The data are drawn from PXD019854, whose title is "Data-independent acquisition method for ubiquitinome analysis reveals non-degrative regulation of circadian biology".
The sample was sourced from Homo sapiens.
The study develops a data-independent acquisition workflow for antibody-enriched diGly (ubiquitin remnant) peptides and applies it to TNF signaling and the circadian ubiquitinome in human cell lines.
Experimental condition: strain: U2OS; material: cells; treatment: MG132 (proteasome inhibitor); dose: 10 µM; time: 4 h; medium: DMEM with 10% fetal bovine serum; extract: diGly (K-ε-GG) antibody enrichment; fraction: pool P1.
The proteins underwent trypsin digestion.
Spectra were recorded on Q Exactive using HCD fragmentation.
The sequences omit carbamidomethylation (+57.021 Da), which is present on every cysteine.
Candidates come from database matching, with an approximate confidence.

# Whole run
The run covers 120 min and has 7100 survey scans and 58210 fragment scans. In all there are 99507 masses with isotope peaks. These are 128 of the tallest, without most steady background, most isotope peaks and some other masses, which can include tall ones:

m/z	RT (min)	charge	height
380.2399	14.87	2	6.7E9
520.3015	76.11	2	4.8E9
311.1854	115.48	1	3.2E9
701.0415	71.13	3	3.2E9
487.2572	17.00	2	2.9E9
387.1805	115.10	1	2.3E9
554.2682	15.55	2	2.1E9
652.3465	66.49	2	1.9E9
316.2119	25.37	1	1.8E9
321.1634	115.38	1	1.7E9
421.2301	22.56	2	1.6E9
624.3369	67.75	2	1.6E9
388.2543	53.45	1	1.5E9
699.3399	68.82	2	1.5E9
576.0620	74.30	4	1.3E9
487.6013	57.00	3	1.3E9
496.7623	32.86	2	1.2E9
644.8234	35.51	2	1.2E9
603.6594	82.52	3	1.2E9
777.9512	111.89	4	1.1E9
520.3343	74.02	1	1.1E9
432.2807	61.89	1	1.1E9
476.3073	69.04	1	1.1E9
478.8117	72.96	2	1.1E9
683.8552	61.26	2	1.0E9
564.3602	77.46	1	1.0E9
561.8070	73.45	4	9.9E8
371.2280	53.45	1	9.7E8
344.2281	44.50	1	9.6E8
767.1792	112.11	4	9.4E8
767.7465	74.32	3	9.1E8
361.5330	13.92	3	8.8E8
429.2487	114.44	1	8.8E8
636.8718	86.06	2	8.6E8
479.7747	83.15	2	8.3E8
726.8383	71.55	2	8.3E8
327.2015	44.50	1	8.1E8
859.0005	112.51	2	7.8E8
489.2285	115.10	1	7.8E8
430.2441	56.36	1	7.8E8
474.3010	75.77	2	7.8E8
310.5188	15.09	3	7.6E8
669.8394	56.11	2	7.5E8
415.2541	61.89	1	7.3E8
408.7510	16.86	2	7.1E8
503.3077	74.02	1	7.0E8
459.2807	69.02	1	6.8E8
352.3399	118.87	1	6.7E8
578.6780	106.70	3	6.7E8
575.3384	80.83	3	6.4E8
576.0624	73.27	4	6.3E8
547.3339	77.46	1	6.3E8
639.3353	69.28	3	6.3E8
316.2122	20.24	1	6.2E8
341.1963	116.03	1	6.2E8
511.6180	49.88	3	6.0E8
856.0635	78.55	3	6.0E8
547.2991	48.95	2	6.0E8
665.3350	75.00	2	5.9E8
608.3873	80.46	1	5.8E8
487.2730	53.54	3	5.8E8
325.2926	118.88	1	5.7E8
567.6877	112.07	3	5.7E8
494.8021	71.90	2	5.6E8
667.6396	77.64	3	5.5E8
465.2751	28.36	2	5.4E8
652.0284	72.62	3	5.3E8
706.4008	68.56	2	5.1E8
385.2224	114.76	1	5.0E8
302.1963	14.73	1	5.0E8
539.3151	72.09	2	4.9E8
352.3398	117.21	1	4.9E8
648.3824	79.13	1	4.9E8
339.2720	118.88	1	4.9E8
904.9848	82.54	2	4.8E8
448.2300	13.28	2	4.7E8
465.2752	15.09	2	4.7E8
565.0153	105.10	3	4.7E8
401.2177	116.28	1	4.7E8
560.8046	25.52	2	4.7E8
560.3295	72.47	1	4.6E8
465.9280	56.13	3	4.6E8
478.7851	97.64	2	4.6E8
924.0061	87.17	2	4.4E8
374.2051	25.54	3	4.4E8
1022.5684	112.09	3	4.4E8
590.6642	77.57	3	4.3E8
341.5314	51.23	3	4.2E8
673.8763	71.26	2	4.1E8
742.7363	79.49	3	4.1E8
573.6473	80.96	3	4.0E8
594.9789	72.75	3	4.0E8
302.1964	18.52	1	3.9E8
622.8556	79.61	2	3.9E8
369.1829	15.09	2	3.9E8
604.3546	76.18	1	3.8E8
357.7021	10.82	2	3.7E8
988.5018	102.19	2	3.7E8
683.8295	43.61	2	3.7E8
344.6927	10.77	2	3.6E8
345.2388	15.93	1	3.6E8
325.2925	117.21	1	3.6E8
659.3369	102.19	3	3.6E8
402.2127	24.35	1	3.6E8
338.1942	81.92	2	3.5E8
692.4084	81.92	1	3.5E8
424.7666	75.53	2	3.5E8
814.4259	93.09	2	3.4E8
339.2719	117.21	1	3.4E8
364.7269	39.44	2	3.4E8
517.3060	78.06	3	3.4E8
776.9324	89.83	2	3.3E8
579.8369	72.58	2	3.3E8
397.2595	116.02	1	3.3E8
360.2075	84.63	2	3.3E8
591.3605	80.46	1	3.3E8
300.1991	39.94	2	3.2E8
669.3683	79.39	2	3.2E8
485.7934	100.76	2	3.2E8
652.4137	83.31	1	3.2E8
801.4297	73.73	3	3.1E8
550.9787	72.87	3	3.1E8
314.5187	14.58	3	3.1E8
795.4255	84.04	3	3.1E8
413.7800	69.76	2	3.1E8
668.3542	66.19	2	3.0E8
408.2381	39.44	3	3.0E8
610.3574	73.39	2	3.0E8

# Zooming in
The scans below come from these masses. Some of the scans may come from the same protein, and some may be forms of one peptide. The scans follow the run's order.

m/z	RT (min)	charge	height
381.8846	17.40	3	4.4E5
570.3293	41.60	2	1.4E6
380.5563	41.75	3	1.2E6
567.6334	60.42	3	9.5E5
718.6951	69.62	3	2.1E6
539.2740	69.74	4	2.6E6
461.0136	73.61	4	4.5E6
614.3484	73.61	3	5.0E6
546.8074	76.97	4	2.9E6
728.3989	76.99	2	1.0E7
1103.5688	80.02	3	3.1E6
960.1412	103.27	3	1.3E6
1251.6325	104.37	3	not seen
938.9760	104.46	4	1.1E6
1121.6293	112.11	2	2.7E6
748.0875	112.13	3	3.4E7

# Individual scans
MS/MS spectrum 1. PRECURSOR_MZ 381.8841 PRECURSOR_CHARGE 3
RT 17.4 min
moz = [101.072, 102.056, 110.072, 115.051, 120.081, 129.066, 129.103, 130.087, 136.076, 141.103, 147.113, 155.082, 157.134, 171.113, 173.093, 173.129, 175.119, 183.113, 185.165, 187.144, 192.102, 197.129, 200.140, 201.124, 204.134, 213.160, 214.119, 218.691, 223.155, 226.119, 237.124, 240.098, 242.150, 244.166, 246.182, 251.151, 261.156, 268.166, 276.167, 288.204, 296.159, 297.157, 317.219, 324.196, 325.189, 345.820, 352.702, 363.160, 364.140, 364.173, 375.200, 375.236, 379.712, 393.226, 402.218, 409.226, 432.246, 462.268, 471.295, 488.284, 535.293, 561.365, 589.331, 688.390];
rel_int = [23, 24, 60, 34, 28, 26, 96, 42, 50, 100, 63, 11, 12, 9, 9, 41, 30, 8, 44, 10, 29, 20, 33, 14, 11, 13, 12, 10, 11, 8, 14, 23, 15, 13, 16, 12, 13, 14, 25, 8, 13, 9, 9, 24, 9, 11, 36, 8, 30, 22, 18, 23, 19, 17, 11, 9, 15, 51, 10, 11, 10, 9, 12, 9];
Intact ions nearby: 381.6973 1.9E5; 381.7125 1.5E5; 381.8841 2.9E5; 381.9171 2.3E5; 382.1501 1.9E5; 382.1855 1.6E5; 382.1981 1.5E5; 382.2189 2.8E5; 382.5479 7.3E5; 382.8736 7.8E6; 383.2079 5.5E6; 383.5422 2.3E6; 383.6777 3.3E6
Best candidate: VLAGEK[+114.0429]GEVK (prob. 0.90)
Source protein: TRAF3-interacting protein 1 (TRAF3IP1, Q8TDR0)
Peak assignments: 147.113: y1 | 246.182: y2 | 432.246: y4 | 402.218: y6^2 | 213.160: b2 | 129.103: y1-H2O | 130.087: y1-NH3 | 185.165: a2 | 102.056: Imm-E

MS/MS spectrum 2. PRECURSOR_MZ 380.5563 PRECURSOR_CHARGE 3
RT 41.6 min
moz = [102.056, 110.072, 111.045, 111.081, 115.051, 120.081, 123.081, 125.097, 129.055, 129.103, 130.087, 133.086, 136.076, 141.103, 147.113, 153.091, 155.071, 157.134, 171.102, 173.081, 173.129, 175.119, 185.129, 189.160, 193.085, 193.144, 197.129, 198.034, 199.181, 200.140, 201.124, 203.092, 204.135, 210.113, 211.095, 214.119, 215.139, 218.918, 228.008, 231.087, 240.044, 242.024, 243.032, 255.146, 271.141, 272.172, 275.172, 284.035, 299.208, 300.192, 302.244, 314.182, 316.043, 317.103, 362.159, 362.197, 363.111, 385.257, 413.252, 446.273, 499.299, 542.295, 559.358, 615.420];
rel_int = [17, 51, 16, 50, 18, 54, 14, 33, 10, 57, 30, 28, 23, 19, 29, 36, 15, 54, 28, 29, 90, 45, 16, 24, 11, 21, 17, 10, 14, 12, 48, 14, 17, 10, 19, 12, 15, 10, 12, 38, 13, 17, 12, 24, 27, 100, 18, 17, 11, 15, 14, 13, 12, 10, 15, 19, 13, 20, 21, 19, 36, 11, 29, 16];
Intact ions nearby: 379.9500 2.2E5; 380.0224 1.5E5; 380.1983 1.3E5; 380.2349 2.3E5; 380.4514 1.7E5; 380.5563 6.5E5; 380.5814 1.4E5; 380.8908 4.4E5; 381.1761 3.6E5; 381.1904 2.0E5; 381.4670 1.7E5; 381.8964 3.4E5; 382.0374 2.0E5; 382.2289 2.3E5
Best candidate: AK[+114.0429]VEVNIPR (prob. 0.99)
Source protein: Protein pelota homolog (PELO, Q9BRX2)
Peak assignments: 175.119: y1 | 272.172: y2 | 385.257: y3 | 499.299: y4 | 314.182: b2 | 413.252: b3 | 542.295: b4 | 255.146: y2-NH3 | 102.056: Imm-E

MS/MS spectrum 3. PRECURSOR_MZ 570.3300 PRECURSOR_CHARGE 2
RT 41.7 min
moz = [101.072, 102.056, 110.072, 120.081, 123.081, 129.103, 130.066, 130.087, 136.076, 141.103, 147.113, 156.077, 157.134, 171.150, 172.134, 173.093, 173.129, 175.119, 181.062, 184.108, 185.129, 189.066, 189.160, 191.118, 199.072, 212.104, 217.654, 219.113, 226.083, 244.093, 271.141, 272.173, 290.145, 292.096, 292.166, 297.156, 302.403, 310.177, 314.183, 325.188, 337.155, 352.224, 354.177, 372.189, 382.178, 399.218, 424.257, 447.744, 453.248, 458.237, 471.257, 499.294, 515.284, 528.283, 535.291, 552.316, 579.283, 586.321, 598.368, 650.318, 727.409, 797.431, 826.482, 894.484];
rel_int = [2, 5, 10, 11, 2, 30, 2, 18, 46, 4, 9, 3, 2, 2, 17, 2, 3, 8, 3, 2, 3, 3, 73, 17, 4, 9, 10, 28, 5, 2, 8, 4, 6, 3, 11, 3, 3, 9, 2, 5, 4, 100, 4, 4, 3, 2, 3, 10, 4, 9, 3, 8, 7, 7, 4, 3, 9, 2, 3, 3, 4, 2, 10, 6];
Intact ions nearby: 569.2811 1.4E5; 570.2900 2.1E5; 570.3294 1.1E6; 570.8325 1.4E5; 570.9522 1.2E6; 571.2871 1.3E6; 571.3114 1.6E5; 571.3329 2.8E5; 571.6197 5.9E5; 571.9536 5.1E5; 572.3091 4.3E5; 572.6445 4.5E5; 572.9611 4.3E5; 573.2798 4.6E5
Same neutral mass as scan 2, at another charge and at about the same time. Recurring here: that scan's b2, y1, y2 and y4.
Best candidate: AK[+114.0429]VEVNIPR (prob. 0.90)
Source protein: Protein pelota homolog (PELO, Q9BRX2)
Peak assignments: 175.119: y1 | 272.173: y2 | 499.294: y4 | 598.368: y5 | 727.409: y6 | 826.482: y7 | 314.183: b2 | 297.156: b2-NH3 | 102.056: Imm-E

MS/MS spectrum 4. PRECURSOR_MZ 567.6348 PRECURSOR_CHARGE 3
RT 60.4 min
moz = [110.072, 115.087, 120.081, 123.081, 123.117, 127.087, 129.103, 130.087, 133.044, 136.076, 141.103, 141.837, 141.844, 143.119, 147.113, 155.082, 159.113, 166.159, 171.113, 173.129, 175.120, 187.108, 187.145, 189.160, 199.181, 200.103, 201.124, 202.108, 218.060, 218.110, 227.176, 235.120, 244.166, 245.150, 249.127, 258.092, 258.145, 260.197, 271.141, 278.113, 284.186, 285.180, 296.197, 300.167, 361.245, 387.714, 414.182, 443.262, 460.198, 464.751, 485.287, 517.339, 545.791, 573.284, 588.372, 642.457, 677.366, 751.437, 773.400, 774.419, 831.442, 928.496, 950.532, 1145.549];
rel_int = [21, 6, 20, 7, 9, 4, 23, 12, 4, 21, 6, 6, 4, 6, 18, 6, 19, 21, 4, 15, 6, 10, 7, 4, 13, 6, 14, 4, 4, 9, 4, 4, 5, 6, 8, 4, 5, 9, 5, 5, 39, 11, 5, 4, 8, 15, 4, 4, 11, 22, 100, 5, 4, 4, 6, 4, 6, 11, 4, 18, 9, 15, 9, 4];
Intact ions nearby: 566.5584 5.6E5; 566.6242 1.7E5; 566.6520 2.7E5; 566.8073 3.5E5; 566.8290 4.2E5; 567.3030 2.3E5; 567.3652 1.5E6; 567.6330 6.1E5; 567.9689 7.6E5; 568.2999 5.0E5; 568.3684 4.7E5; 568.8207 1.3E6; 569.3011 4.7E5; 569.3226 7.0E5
Best candidate: LSLK[+114.0429]GCPGPCGVTLK (prob. 0.99)
Source protein: Rotatin (RTTN, Q86VV8)
Peak assignments: 147.113: y1 | 260.197: y2 | 361.245: y3 | 517.339: y5 | 677.366: y6 | 774.419: y7 | 387.714: y7^2 | 831.442: y8 | 928.496: y9 | 464.751: y9^2 | 1145.549: y11 | 573.284: y11^2 | 201.124: b2 | 773.400: b6 | 129.103: y1-H2O | 130.087: y1-NH3 | 296.197: b3-H2O | 173.129: a2 | 258.145: internal GVT | 414.182: internal PCGV | 443.262: internal SLK[+114.0429] | 460.198: internal K[+114.0429]GC | 133.044: Imm-C(cam)

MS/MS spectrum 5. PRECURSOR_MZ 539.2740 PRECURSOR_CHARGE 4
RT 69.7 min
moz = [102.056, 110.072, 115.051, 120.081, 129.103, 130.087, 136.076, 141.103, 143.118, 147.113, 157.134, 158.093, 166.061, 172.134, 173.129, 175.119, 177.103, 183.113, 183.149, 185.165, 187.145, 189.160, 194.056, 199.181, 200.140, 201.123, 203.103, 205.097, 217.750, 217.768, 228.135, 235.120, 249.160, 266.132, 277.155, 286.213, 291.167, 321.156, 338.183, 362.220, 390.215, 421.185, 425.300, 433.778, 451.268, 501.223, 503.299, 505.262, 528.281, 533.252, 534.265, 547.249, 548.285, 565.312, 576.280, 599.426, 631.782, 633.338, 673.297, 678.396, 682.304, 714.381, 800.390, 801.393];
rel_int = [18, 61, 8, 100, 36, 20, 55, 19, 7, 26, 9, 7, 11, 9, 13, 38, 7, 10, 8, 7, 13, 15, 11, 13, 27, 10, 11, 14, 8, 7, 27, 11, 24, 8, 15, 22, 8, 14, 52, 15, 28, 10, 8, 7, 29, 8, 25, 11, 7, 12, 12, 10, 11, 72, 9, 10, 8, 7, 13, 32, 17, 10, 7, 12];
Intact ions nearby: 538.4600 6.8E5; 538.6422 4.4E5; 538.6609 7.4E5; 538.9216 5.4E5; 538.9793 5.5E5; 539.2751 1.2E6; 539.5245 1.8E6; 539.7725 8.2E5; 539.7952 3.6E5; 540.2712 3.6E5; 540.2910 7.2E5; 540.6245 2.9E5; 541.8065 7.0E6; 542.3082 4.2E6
Best candidate: K[+114.0429]FISSEGDHM[+15.9949]TLLNIYR (prob. 0.99)
Source protein: ATP-dependent RNA helicase DHX33 (DHX33, Q9H6R0)
Peak assignments: 175.119: y1 | 338.183: y2 | 451.268: y3 | 565.312: y4 | 678.396: y5 | 390.215: b2 | 503.299: b3 | 631.782: b10^2 | 682.304: b11^2 | 158.093: y1-NH3 | 321.156: y2-NH3 | 548.285: y4-NH3 | 673.297: b11-H2O^2 | 362.220: a2 | 173.129: internal IS-CO | 183.113: internal IS-H2O | 200.140: internal LN-CO | 201.123: internal IS | 228.135: internal LN | 249.160: internal IY-CO | 277.155: internal IY | 102.056: Imm-E | 110.072: Imm-H | 120.081: Imm-F | 136.076: Imm-Y

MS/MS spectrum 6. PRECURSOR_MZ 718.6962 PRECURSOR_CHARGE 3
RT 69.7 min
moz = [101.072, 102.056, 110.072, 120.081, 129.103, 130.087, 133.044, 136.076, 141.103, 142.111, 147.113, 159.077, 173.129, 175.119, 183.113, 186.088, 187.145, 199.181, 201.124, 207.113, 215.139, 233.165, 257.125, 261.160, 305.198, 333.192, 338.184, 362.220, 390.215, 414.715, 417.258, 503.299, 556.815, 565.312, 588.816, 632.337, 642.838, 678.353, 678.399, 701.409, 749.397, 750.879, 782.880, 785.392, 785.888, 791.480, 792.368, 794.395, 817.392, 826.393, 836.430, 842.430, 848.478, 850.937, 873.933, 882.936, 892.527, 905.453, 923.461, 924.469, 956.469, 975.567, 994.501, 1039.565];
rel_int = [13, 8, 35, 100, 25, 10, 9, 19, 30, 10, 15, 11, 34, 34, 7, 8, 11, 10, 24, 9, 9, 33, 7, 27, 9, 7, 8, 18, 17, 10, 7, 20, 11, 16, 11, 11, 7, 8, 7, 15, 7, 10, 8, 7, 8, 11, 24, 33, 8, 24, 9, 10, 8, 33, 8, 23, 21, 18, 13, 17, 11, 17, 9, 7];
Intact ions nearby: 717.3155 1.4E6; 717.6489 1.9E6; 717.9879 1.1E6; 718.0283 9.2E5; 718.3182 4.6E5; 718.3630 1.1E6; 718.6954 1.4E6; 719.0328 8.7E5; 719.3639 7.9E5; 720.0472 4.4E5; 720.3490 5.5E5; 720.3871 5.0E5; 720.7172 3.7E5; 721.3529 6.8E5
The same neutral mass as scan 5, at another charge and at about the same time. Shared peaks include that scan's b2, b3, y1, y2, y4 and y5.
Best candidate: K[+114.0429]FISSEGDHM[+15.9949]TLLNIYR (prob. 0.99)
Source protein: ATP-dependent RNA helicase DHX33 (DHX33, Q9H6R0)
Peak assignments: 175.119: y1 | 338.184: y2 | 565.312: y4 | 678.399: y5 | 791.480: y6 | 892.527: y7 | 1039.565: y8 | 588.816: y9^2 | 782.880: y13^2 | 826.393: y14^2 | 882.936: y15^2 | 956.469: y16^2 | 390.215: b2 | 503.299: b3 | 975.567: y8-CH4SO | 556.815: y9-CH4SO^2 | 750.879: y13-CH4SO^2 | 794.395: y14-CH4SO^2 | 817.392: y14-H2O^2 | 850.937: y15-CH4SO^2 | 873.933: y15-H2O^2 | 924.469: y16-CH4SO^2 | 362.220: a2 | 102.056: Imm-E | 110.072: Imm-H | 120.081: Imm-F | 136.076: Imm-Y

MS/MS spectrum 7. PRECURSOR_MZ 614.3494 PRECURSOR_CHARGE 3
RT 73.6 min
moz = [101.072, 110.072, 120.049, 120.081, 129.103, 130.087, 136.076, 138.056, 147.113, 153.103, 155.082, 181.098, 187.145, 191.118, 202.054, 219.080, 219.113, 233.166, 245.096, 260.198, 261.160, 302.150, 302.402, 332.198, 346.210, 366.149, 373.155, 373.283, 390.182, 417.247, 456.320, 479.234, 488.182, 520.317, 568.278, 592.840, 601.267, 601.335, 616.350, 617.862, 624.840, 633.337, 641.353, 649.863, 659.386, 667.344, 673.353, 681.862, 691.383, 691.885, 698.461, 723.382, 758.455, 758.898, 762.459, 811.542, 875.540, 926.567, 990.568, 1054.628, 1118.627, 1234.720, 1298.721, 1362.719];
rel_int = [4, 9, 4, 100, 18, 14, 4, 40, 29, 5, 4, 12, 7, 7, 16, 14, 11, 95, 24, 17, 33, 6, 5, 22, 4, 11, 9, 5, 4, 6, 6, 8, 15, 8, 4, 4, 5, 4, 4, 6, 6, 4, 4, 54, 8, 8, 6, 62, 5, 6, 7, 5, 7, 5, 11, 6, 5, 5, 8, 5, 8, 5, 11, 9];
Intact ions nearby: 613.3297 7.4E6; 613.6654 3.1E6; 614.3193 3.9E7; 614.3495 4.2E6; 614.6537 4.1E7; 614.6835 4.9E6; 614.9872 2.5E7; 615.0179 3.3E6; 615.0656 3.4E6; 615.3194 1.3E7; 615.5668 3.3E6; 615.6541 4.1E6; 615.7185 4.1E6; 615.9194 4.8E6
Best candidate: TIHTDVLFGVVK[+114.0429]AAQK (prob. 0.90)
Source protein: ATP-dependent RNA helicase DHX33 (DHX33, Q9H6R0)
Peak assignments: 147.113: y1 | 346.210: y3 | 417.247: y4 | 659.386: y5 | 758.455: y6 | 568.278: b5 | 667.344: b6 | 129.103: y1-H2O | 130.087: y1-NH3 | 187.145: a2 | 101.072: Imm-Q | 110.072: Imm-H | 120.081: Imm-F

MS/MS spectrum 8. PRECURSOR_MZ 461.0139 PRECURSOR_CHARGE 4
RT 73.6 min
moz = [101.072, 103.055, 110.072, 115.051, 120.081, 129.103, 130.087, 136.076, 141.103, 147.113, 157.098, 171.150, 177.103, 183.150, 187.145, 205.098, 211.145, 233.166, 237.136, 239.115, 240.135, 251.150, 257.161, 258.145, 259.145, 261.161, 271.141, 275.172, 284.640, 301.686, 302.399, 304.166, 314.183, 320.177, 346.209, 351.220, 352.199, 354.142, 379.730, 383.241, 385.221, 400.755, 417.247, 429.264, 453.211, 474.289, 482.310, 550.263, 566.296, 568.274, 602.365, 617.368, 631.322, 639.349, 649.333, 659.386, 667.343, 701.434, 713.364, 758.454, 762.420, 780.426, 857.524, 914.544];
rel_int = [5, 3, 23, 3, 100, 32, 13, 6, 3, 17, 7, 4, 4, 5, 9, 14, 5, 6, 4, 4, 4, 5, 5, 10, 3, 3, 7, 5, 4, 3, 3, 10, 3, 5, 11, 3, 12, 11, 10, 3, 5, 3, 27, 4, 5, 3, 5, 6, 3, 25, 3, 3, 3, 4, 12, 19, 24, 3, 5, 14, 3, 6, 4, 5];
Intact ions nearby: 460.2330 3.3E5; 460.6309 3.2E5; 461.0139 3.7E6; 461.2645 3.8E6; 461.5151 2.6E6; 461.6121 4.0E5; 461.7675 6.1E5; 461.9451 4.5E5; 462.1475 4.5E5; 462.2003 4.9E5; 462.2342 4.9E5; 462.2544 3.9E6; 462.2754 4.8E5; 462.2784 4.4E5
The same neutral mass as scan 7, in a different charge state and at about the same time. Shared peaks include scan 7's b5, b6, y1, y3, y4, y5 and y6.
Best candidate: TIHTDVLFGVVK[+114.0429]AAQK (prob. 0.99)
Source protein: ATP-dependent RNA helicase DHX33 (DHX33, Q9H6R0)
Peak assignments: 147.113: y1 | 275.172: y2 | 346.209: y3 | 417.247: y4 | 659.386: y5 | 758.454: y6 | 379.730: y6^2 | 857.524: y7 | 429.264: y7^2 | 914.544: y8 | 352.199: b3 | 568.274: b5 | 284.640: b5^2 | 667.343: b6 | 780.426: b7 | 129.103: y1-H2O | 130.087: y1-NH3 | 257.161: y2-H2O | 258.145: y2-NH3 | 550.263: b5-H2O | 649.333: b6-H2O | 762.420: b7-H2O | 187.145: a2 | 639.349: a6 | 157.098: internal GV | 177.103: internal FG-CO | 205.098: internal FG | 233.166: internal LF-CO | 239.115: internal HT | 251.150: internal IH | 261.161: internal LF | 271.141: internal AAQ | 304.166: internal FGV | 314.183: internal K[+114.0429]A | 354.142: internal HTD | 385.221: internal K[+114.0429]AA | 453.211: internal HTDV | 101.072: Imm-Q | 110.072: Imm-H | 120.081: Imm-F

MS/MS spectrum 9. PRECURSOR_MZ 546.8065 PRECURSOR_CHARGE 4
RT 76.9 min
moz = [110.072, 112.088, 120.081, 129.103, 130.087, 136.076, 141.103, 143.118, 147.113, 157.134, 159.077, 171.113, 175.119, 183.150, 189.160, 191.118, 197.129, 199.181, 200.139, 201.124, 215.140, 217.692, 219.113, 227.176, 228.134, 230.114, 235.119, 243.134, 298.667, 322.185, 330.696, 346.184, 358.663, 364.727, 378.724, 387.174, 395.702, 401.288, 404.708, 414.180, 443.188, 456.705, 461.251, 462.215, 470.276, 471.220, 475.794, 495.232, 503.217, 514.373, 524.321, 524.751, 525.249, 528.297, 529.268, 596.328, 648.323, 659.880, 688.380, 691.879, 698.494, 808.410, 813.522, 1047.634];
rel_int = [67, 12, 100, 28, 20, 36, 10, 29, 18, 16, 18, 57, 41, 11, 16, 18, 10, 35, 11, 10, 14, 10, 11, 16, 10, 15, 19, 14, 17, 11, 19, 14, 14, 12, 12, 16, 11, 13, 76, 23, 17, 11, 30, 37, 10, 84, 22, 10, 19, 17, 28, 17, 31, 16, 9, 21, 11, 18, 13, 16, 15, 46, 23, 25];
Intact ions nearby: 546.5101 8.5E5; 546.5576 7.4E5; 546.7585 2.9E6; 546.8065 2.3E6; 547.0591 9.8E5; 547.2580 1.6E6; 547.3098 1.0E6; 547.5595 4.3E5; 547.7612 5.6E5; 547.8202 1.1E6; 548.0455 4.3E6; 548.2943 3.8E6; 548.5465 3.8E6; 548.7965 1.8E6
Best candidate: FAK[+114.0429]NLLTSM[+15.9949]PHDAIILLR at M+1 (prob. 0.99)
Source protein: Protein O-mannosyl-transferase TMEM260 (TMEM260, Q9NX78)
Peak assignments: 175.119: y1 | 401.288: y3 | 514.373: y4 | 698.494: y6 | 813.522: y7 | 475.794: y8^2 | 1047.634: y9 | 524.321: y9^2 | 691.879: y12^2 | 219.113: b2 | 461.251: b3 | 688.380: b5 | 659.880: y12-CH4SO^2 | 191.118: a2 | 470.276: internal K[+114.0429]NL | 110.072: Imm-H | 112.088: Imm-R-NH3 | 120.081: Imm-F

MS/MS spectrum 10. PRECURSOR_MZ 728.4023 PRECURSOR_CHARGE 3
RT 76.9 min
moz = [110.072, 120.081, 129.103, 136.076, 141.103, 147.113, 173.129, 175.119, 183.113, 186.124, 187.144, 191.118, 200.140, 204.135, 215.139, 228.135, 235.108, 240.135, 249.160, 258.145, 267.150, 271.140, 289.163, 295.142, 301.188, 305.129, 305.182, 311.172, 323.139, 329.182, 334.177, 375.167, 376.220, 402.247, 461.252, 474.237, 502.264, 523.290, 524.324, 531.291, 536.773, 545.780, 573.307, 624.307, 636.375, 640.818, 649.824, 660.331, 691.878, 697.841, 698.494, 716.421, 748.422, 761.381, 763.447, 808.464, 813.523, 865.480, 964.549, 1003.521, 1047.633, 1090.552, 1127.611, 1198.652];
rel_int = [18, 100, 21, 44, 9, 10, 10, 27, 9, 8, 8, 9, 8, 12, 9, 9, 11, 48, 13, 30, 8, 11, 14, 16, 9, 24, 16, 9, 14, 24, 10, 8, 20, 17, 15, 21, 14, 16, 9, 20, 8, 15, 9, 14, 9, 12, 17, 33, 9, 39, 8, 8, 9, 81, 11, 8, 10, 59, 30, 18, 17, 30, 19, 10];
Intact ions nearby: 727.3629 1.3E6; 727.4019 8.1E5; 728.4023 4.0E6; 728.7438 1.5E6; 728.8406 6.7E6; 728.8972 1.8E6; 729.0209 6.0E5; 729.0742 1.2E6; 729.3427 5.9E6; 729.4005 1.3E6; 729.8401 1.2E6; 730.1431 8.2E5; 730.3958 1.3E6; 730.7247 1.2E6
Best candidate: FAK[+114.0429]NLLTSM[+15.9949]PHDAIILLR (prob. 0.90)
Source protein: Protein O-mannosyl-transferase TMEM260 (TMEM260, Q9NX78)
Peak assignments: 175.119: y1 | 698.494: y6 | 813.523: y7 | 1047.633: y9 | 524.324: y9^2 | 691.878: y12^2 | 748.422: y13^2 | 461.252: b3 | 716.421: y13-CH4SO^2 | 191.118: a2 | 110.072: Imm-H | 120.081: Imm-F
Likely also present: GTVAYVGATLFATGK (2+), giving 147.113: y1 | 204.135: y2 | 258.145: b3 | 305.182: y3 | 329.182: b4 | 376.220: y4 | 523.290: y5 | 636.375: y6 | 808.464: y8 | 865.480: y9 | 964.549: y10 | 1127.611: y11 | 1198.652: y12

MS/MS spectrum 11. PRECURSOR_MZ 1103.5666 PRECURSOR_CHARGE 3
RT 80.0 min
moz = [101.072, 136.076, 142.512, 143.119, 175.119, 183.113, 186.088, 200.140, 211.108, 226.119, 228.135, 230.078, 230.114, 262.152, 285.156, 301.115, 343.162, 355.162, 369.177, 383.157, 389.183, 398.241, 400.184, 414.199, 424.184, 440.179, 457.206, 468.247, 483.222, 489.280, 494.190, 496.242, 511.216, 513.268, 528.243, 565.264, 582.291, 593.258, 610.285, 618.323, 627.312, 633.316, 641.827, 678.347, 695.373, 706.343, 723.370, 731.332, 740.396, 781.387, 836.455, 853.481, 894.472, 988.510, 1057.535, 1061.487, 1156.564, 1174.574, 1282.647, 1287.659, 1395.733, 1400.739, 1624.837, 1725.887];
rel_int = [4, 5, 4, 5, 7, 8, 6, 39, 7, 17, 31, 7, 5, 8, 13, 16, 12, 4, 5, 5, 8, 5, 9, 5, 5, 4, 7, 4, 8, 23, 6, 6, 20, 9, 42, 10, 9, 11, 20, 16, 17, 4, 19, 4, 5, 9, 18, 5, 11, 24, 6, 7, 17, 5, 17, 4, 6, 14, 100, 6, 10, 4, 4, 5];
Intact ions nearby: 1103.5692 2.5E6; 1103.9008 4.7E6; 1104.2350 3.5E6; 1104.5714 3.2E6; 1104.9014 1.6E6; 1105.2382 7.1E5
Best candidate: NLDNAVLIGETGSGK[+114.0429]TTQIPQYLYEGGISR (prob. 0.99)
Source protein: ATP-dependent RNA helicase DHX33 (DHX33, Q9H6R0)
Peak assignments: 175.119: y1 | 262.152: y2 | 489.280: y5 | 618.323: y6 | 781.387: y7 | 894.472: y8 | 1057.535: y9 | 1282.647: y11 | 641.827: y11^2 | 1395.733: y12 | 1624.837: y14 | 1725.887: y15 | 228.135: b2 | 343.162: b3 | 457.206: b4 | 528.243: b5 | 627.312: b6 | 740.396: b7 | 853.481: b8 | 633.316: y11-NH3^2 | 211.108: b2-NH3 | 440.179: b4-NH3 | 511.216: b5-NH3 | 610.285: b6-NH3 | 723.370: b7-NH3 | 836.455: b8-NH3 | 200.140: a2 | 186.088: internal NA | 226.119: internal PQ | 230.078: internal DN | 230.114: internal TQ | 285.156: internal NAV | 301.115: internal DNA | 389.183: internal PQY | 398.241: internal NAVL | 400.184: internal DNAV | 414.199: internal LDNA | 101.072: Imm-Q | 136.076: Imm-Y

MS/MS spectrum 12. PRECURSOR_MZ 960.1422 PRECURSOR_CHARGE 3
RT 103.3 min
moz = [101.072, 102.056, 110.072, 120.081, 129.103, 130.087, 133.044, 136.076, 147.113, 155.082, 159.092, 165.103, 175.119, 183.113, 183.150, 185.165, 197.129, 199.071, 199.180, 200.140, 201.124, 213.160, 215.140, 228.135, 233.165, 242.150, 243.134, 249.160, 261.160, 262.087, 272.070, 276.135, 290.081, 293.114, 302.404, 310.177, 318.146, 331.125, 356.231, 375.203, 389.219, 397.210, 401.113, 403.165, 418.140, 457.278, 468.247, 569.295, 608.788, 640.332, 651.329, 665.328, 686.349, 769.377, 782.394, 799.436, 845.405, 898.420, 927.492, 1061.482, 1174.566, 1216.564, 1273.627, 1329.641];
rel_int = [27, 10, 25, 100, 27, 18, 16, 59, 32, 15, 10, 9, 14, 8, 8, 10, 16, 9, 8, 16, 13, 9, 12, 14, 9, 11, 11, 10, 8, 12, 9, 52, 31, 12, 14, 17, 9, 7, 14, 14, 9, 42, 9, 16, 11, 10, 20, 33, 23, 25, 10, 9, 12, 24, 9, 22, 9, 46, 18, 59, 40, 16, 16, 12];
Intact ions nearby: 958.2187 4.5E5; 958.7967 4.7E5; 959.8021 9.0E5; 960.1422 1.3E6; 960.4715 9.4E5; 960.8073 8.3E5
Best candidate: K[+114.0429]LTDNIQCEIFQVLYEEATASYK at M+1 (prob. 0.99)
Source protein: Adenylate kinase isoenzyme 6 (AK6, Q9Y3D8)
Peak assignments: 147.113: y1 | 310.177: y2 | 397.210: y3 | 468.247: y4 | 569.295: y5 | 640.332: y6 | 769.377: y7 | 898.420: y8 | 1061.482: y9 | 1174.566: y10 | 1273.627: y11 | 356.231: b2 | 457.278: b3 | 686.349: b5 | 799.436: b6 | 927.492: b7 | 1216.564: b9 | 608.788: b9^2 | 1329.641: b10 | 665.328: b10^2 | 129.103: y1-H2O | 130.087: y1-NH3 | 185.165: internal VL-CO | 197.129: internal LT-H2O | 200.140: internal NI-CO | 213.160: internal VL | 215.140: internal LT | 228.135: internal NI | 233.165: internal IF-CO | 242.150: internal IQ | 243.134: internal EI | 261.160: internal IF | 262.087: internal CE-CO | 272.070: internal CE-H2O | 276.135: internal FQ | 290.081: internal CE | 293.114: internal YE | 331.125: internal TDN | 375.203: internal FQV | 389.219: internal IFQ | 403.165: internal CEI | 418.140: internal QCE | 101.072: Imm-Q | 102.056: Imm-E | 120.081: Imm-F | 133.044: Imm-C(cam) | 136.076: Imm-Y

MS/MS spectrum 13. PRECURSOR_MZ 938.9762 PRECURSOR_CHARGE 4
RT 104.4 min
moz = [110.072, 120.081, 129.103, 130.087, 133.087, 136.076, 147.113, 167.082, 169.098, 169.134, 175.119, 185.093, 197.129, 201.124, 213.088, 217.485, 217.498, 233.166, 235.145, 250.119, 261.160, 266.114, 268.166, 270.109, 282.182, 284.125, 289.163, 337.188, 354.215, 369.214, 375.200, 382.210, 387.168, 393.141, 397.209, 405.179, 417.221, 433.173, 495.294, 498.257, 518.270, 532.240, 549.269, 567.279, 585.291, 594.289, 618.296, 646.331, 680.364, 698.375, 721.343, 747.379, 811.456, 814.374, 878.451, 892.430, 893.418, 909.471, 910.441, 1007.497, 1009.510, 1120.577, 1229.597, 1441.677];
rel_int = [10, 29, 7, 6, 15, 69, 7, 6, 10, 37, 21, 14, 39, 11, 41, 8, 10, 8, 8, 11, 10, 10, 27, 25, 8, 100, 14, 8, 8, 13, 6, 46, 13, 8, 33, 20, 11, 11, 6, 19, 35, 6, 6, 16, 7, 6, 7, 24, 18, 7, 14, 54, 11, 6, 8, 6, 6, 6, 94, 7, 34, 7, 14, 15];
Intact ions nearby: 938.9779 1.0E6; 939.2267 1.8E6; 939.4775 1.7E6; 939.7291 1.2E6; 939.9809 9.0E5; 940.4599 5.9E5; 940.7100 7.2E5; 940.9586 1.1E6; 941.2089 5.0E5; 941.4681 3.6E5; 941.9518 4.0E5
Best candidate: DPAITSILEK[+114.0429]M[+15.9949]DIFLLPVANPDGYVYTQTQNR (prob. 0.99)
Source protein: Carboxypeptidase A4 (CPA4, Q9UI42)
Peak assignments: 175.119: y1 | 289.163: y2 | 417.221: y3 | 518.270: y4 | 646.331: y5 | 747.379: y6 | 910.441: y7 | 1009.510: y8 | 1229.597: y10 | 1441.677: y12 | 721.343: y12^2 | 213.088: b2 | 284.125: b3 | 397.209: b4 | 498.257: b5 | 585.291: b6 | 698.375: b7 | 811.456: b8 | 909.471: b15^2 | 892.430: y7-H2O | 893.418: y7-NH3 | 266.114: b3-H2O | 567.279: b6-H2O | 680.364: b7-H2O | 185.093: a2 | 369.214: a4 | 169.098: internal PA | 169.134: internal PV-CO | 197.129: internal PV | 201.124: internal SI | 233.166: internal IF-CO | 261.160: internal IF | 268.166: internal PVA | 270.109: internal PDG | 282.182: internal PAI | 382.210: internal PVAN | 433.173: internal PDGY | 532.240: internal PDGYV | 594.289: internal PVANPD | 618.296: internal K[+114.0429]M[+15.9949]DI | 120.081: Imm-F | 136.076: Imm-Y

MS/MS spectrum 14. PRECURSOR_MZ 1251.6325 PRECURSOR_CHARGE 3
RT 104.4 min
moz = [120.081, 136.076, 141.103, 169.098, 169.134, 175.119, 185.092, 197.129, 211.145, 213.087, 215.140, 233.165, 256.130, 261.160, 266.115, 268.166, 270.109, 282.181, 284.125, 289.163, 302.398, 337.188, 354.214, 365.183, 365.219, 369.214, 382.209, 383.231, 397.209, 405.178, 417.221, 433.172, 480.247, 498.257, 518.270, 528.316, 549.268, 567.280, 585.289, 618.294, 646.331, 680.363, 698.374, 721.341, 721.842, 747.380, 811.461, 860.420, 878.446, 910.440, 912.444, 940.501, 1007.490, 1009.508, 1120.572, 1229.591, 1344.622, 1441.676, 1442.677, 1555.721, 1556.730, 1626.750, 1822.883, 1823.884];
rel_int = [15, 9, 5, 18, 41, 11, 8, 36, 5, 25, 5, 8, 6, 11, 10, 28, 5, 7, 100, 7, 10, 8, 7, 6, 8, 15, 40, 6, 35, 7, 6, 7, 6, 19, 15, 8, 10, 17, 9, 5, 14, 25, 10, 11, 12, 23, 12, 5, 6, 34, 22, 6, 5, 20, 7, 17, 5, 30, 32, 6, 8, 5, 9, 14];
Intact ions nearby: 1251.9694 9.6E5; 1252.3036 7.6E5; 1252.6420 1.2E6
Same neutral mass as scan 13, in a different charge state and at about the same time. Recurring here: scan 13's y4, y5, y6, y7, y8, y10, y12 and y12^2.
Best candidate: DPAITSILEK[+114.0429]M[+15.9949]DIFLLPVANPDGYVYTQTQNR (prob. 0.99)
Source protein: Carboxypeptidase A4 (CPA4, Q9UI42)
Peak assignments: 175.119: y1 | 289.163: y2 | 417.221: y3 | 518.270: y4 | 646.331: y5 | 747.380: y6 | 910.440: y7 | 1009.508: y8 | 1229.591: y10 | 1344.622: y11 | 1441.676: y12 | 721.341: y12^2 | 1555.721: y13 | 1626.750: y14 | 1822.883: y16 | 213.087: b2 | 284.125: b3 | 397.209: b4 | 498.257: b5 | 585.289: b6 | 698.374: b7 | 811.461: b8 | 940.501: b9 | 365.183: y6-H2O^2 | 266.115: b3-H2O | 480.247: b5-H2O | 567.280: b6-H2O | 680.363: b7-H2O | 185.092: a2 | 256.130: a3 | 369.214: a4 | 141.103: internal PA-CO | 169.098: internal PA | 169.134: internal PV-CO | 197.129: internal PV | 211.145: internal LP | 215.140: internal IT | 233.165: internal IF-CO | 261.160: internal IF | 268.166: internal PVA | 270.109: internal PDG | 282.181: internal PAI | 382.209: internal PVAN | 383.231: internal PAIT | 433.172: internal PDGY | 618.294: internal K[+114.0429]M[+15.9949]DI | 120.081: Imm-F | 136.076: Imm-Y | 721.842: y12^2 M+1 | 1442.677: y12 M+1 | 1556.730: y13 M+1 | 1823.884: y16 M+1

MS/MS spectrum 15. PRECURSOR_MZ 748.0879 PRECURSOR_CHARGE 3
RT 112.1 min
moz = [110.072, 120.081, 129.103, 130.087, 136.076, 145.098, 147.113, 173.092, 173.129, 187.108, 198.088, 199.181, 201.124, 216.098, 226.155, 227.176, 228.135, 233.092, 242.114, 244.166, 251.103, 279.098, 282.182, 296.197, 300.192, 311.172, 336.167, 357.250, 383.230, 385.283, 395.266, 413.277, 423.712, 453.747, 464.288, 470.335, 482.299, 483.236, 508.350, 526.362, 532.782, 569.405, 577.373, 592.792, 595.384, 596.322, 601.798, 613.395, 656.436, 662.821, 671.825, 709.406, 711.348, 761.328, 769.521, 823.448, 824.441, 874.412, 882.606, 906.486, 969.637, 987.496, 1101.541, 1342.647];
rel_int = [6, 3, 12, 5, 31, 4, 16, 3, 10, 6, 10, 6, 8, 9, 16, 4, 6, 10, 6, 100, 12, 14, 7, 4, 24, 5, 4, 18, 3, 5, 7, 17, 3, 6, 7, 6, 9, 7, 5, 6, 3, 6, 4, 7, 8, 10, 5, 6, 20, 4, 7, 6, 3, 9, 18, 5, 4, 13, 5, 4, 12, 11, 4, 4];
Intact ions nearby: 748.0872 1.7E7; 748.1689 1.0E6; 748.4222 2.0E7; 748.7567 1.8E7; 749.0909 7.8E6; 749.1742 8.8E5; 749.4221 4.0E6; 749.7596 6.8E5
Best candidate: YDPTHFILNTASLLSVLIPK (prob. 0.99)
Source protein: ORM1-like protein 1 (ORMDL1, Q9P0S3)
Peak assignments: 147.113: y1 | 244.166: y2 | 357.250: y3 | 470.335: y4 | 569.405: y5 | 656.436: y6 | 769.521: y7 | 882.606: y8 | 969.637: y9 | 279.098: b2 | 761.328: b6 | 874.412: b7 | 987.496: b8 | 1101.541: b9 | 601.798: b10^2 | 129.103: y1-H2O | 130.087: y1-NH3 | 226.155: y2-H2O | 592.792: b10-H2O^2 | 1342.647: b12-H2O | 671.825: b12-H2O^2 | 251.103: a2 | 145.098: internal TA-CO | 173.092: internal TA | 173.129: internal SL-CO | 187.108: internal SV | 198.088: internal NT-H2O | 199.181: internal IL-CO | 201.124: internal SL | 216.098: internal NT | 227.176: internal IL | 228.135: internal LN | 282.182: internal LSV-H2O | 300.192: internal LSV | 336.167: internal PTH | 413.277: internal LLSV | 483.236: internal PTHF | 596.322: internal PTHFI | 709.406: internal PTHFIL | 110.072: Imm-H | 120.081: Imm-F | 136.076: Imm-Y

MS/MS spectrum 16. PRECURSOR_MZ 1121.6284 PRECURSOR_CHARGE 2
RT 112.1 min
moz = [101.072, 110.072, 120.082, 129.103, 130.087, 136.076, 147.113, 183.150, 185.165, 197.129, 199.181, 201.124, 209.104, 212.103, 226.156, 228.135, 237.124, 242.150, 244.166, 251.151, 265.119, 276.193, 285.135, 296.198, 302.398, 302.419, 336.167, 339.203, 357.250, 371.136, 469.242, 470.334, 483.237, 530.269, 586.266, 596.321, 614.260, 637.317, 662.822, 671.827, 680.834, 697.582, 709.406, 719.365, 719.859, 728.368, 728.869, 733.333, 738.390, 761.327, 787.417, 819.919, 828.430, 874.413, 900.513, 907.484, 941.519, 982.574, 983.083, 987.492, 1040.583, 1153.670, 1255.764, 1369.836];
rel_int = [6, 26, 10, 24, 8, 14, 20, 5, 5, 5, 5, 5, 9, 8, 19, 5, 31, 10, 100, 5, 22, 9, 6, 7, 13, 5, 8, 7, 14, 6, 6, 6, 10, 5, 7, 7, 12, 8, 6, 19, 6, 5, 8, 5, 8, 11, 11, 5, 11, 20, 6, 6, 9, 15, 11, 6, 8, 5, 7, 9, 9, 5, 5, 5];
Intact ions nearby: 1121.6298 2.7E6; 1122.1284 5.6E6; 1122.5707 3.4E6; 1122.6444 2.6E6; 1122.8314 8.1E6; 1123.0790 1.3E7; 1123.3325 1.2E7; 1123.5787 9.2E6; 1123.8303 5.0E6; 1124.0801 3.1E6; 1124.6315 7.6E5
The same neutral mass as scan 15, at another charge and at about the same time. Shared peaks include scan 15's b6, b7, b8, y1, y2, y3 and y4.
Best candidate: YDPTHFILNTASLLSVLIPK (prob. 0.99)
Source protein: ORM1-like protein 1 (ORMDL1, Q9P0S3)
Peak assignments: 147.113: y1 | 244.166: y2 | 357.250: y3 | 470.334: y4 | 1255.764: y12 | 982.574: y18^2 | 614.260: b5 | 761.327: b6 | 874.413: b7 | 987.492: b8 | 637.317: b11^2 | 680.834: b12^2 | 129.103: y1-H2O | 130.087: y1-NH3 | 226.156: y2-H2O | 671.827: b12-H2O^2 | 728.368: b13-H2O^2 | 728.869: b13-NH3^2 | 828.430: b15-H2O^2 | 586.266: a5 | 733.333: a6 | 201.124: internal SL | 228.135: internal LN | 285.135: internal HF | 336.167: internal PTH | 483.237: internal PTHF | 596.321: internal PTHFI | 709.406: internal PTHFIL | 110.072: Imm-H | 120.082: Imm-F | 136.076: Imm-Y | 983.083: y18^2 M+1

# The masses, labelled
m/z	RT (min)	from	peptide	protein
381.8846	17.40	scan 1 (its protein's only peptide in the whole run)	VLAGEK[+114.0429]GEVK	TRAF3IP1 (rests on one peptide)
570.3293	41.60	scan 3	AK[+114.0429]VEVNIPR	PELO
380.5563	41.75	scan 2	AK[+114.0429]VEVNIPR	PELO
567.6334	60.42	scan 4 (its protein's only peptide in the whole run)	LSLK[+114.0429]GCPGPCGVTLK	RTTN (rests on one peptide)
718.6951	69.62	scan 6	K[+114.0429]FISSEGDHM[+15.9949]TLLNIYR	DHX33
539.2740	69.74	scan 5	K[+114.0429]FISSEGDHM[+15.9949]TLLNIYR	DHX33
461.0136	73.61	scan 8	TIHTDVLFGVVK[+114.0429]AAQK	DHX33
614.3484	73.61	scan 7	TIHTDVLFGVVK[+114.0429]AAQK	DHX33
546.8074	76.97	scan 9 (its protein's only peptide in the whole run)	FAK[+114.0429]NLLTSM[+15.9949]PHDAIILLR at M+1	TMEM260 (rests on one peptide)
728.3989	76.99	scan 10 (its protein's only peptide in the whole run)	FAK[+114.0429]NLLTSM[+15.9949]PHDAIILLR	TMEM260 (rests on one peptide)
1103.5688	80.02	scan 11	NLDNAVLIGETGSGK[+114.0429]TTQIPQYLYEGGISR	DHX33
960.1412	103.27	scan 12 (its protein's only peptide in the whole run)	K[+114.0429]LTDNIQCEIFQVLYEEATASYK at M+1	AK6 (rests on one peptide)
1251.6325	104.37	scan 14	DPAITSILEK[+114.0429]M[+15.9949]DIFLLPVANPDGYVYTQTQNR	CPA4
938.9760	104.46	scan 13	DPAITSILEK[+114.0429]M[+15.9949]DIFLLPVANPDGYVYTQTQNR	CPA4
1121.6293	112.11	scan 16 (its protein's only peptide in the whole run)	YDPTHFILNTASLLSVLIPK	ORMDL1 (rests on one peptide)
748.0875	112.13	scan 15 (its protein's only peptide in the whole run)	YDPTHFILNTASLLSVLIPK	ORMDL1 (rests on one peptide)

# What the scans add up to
- Scans 5, 6, 7, 8 and 11: 3 peptides of ATP-dependent RNA helicase DHX33 (DHX33, Q9H6R0). These scans cover residues 89-118, 200-215 and 551-567 of its 707 residues.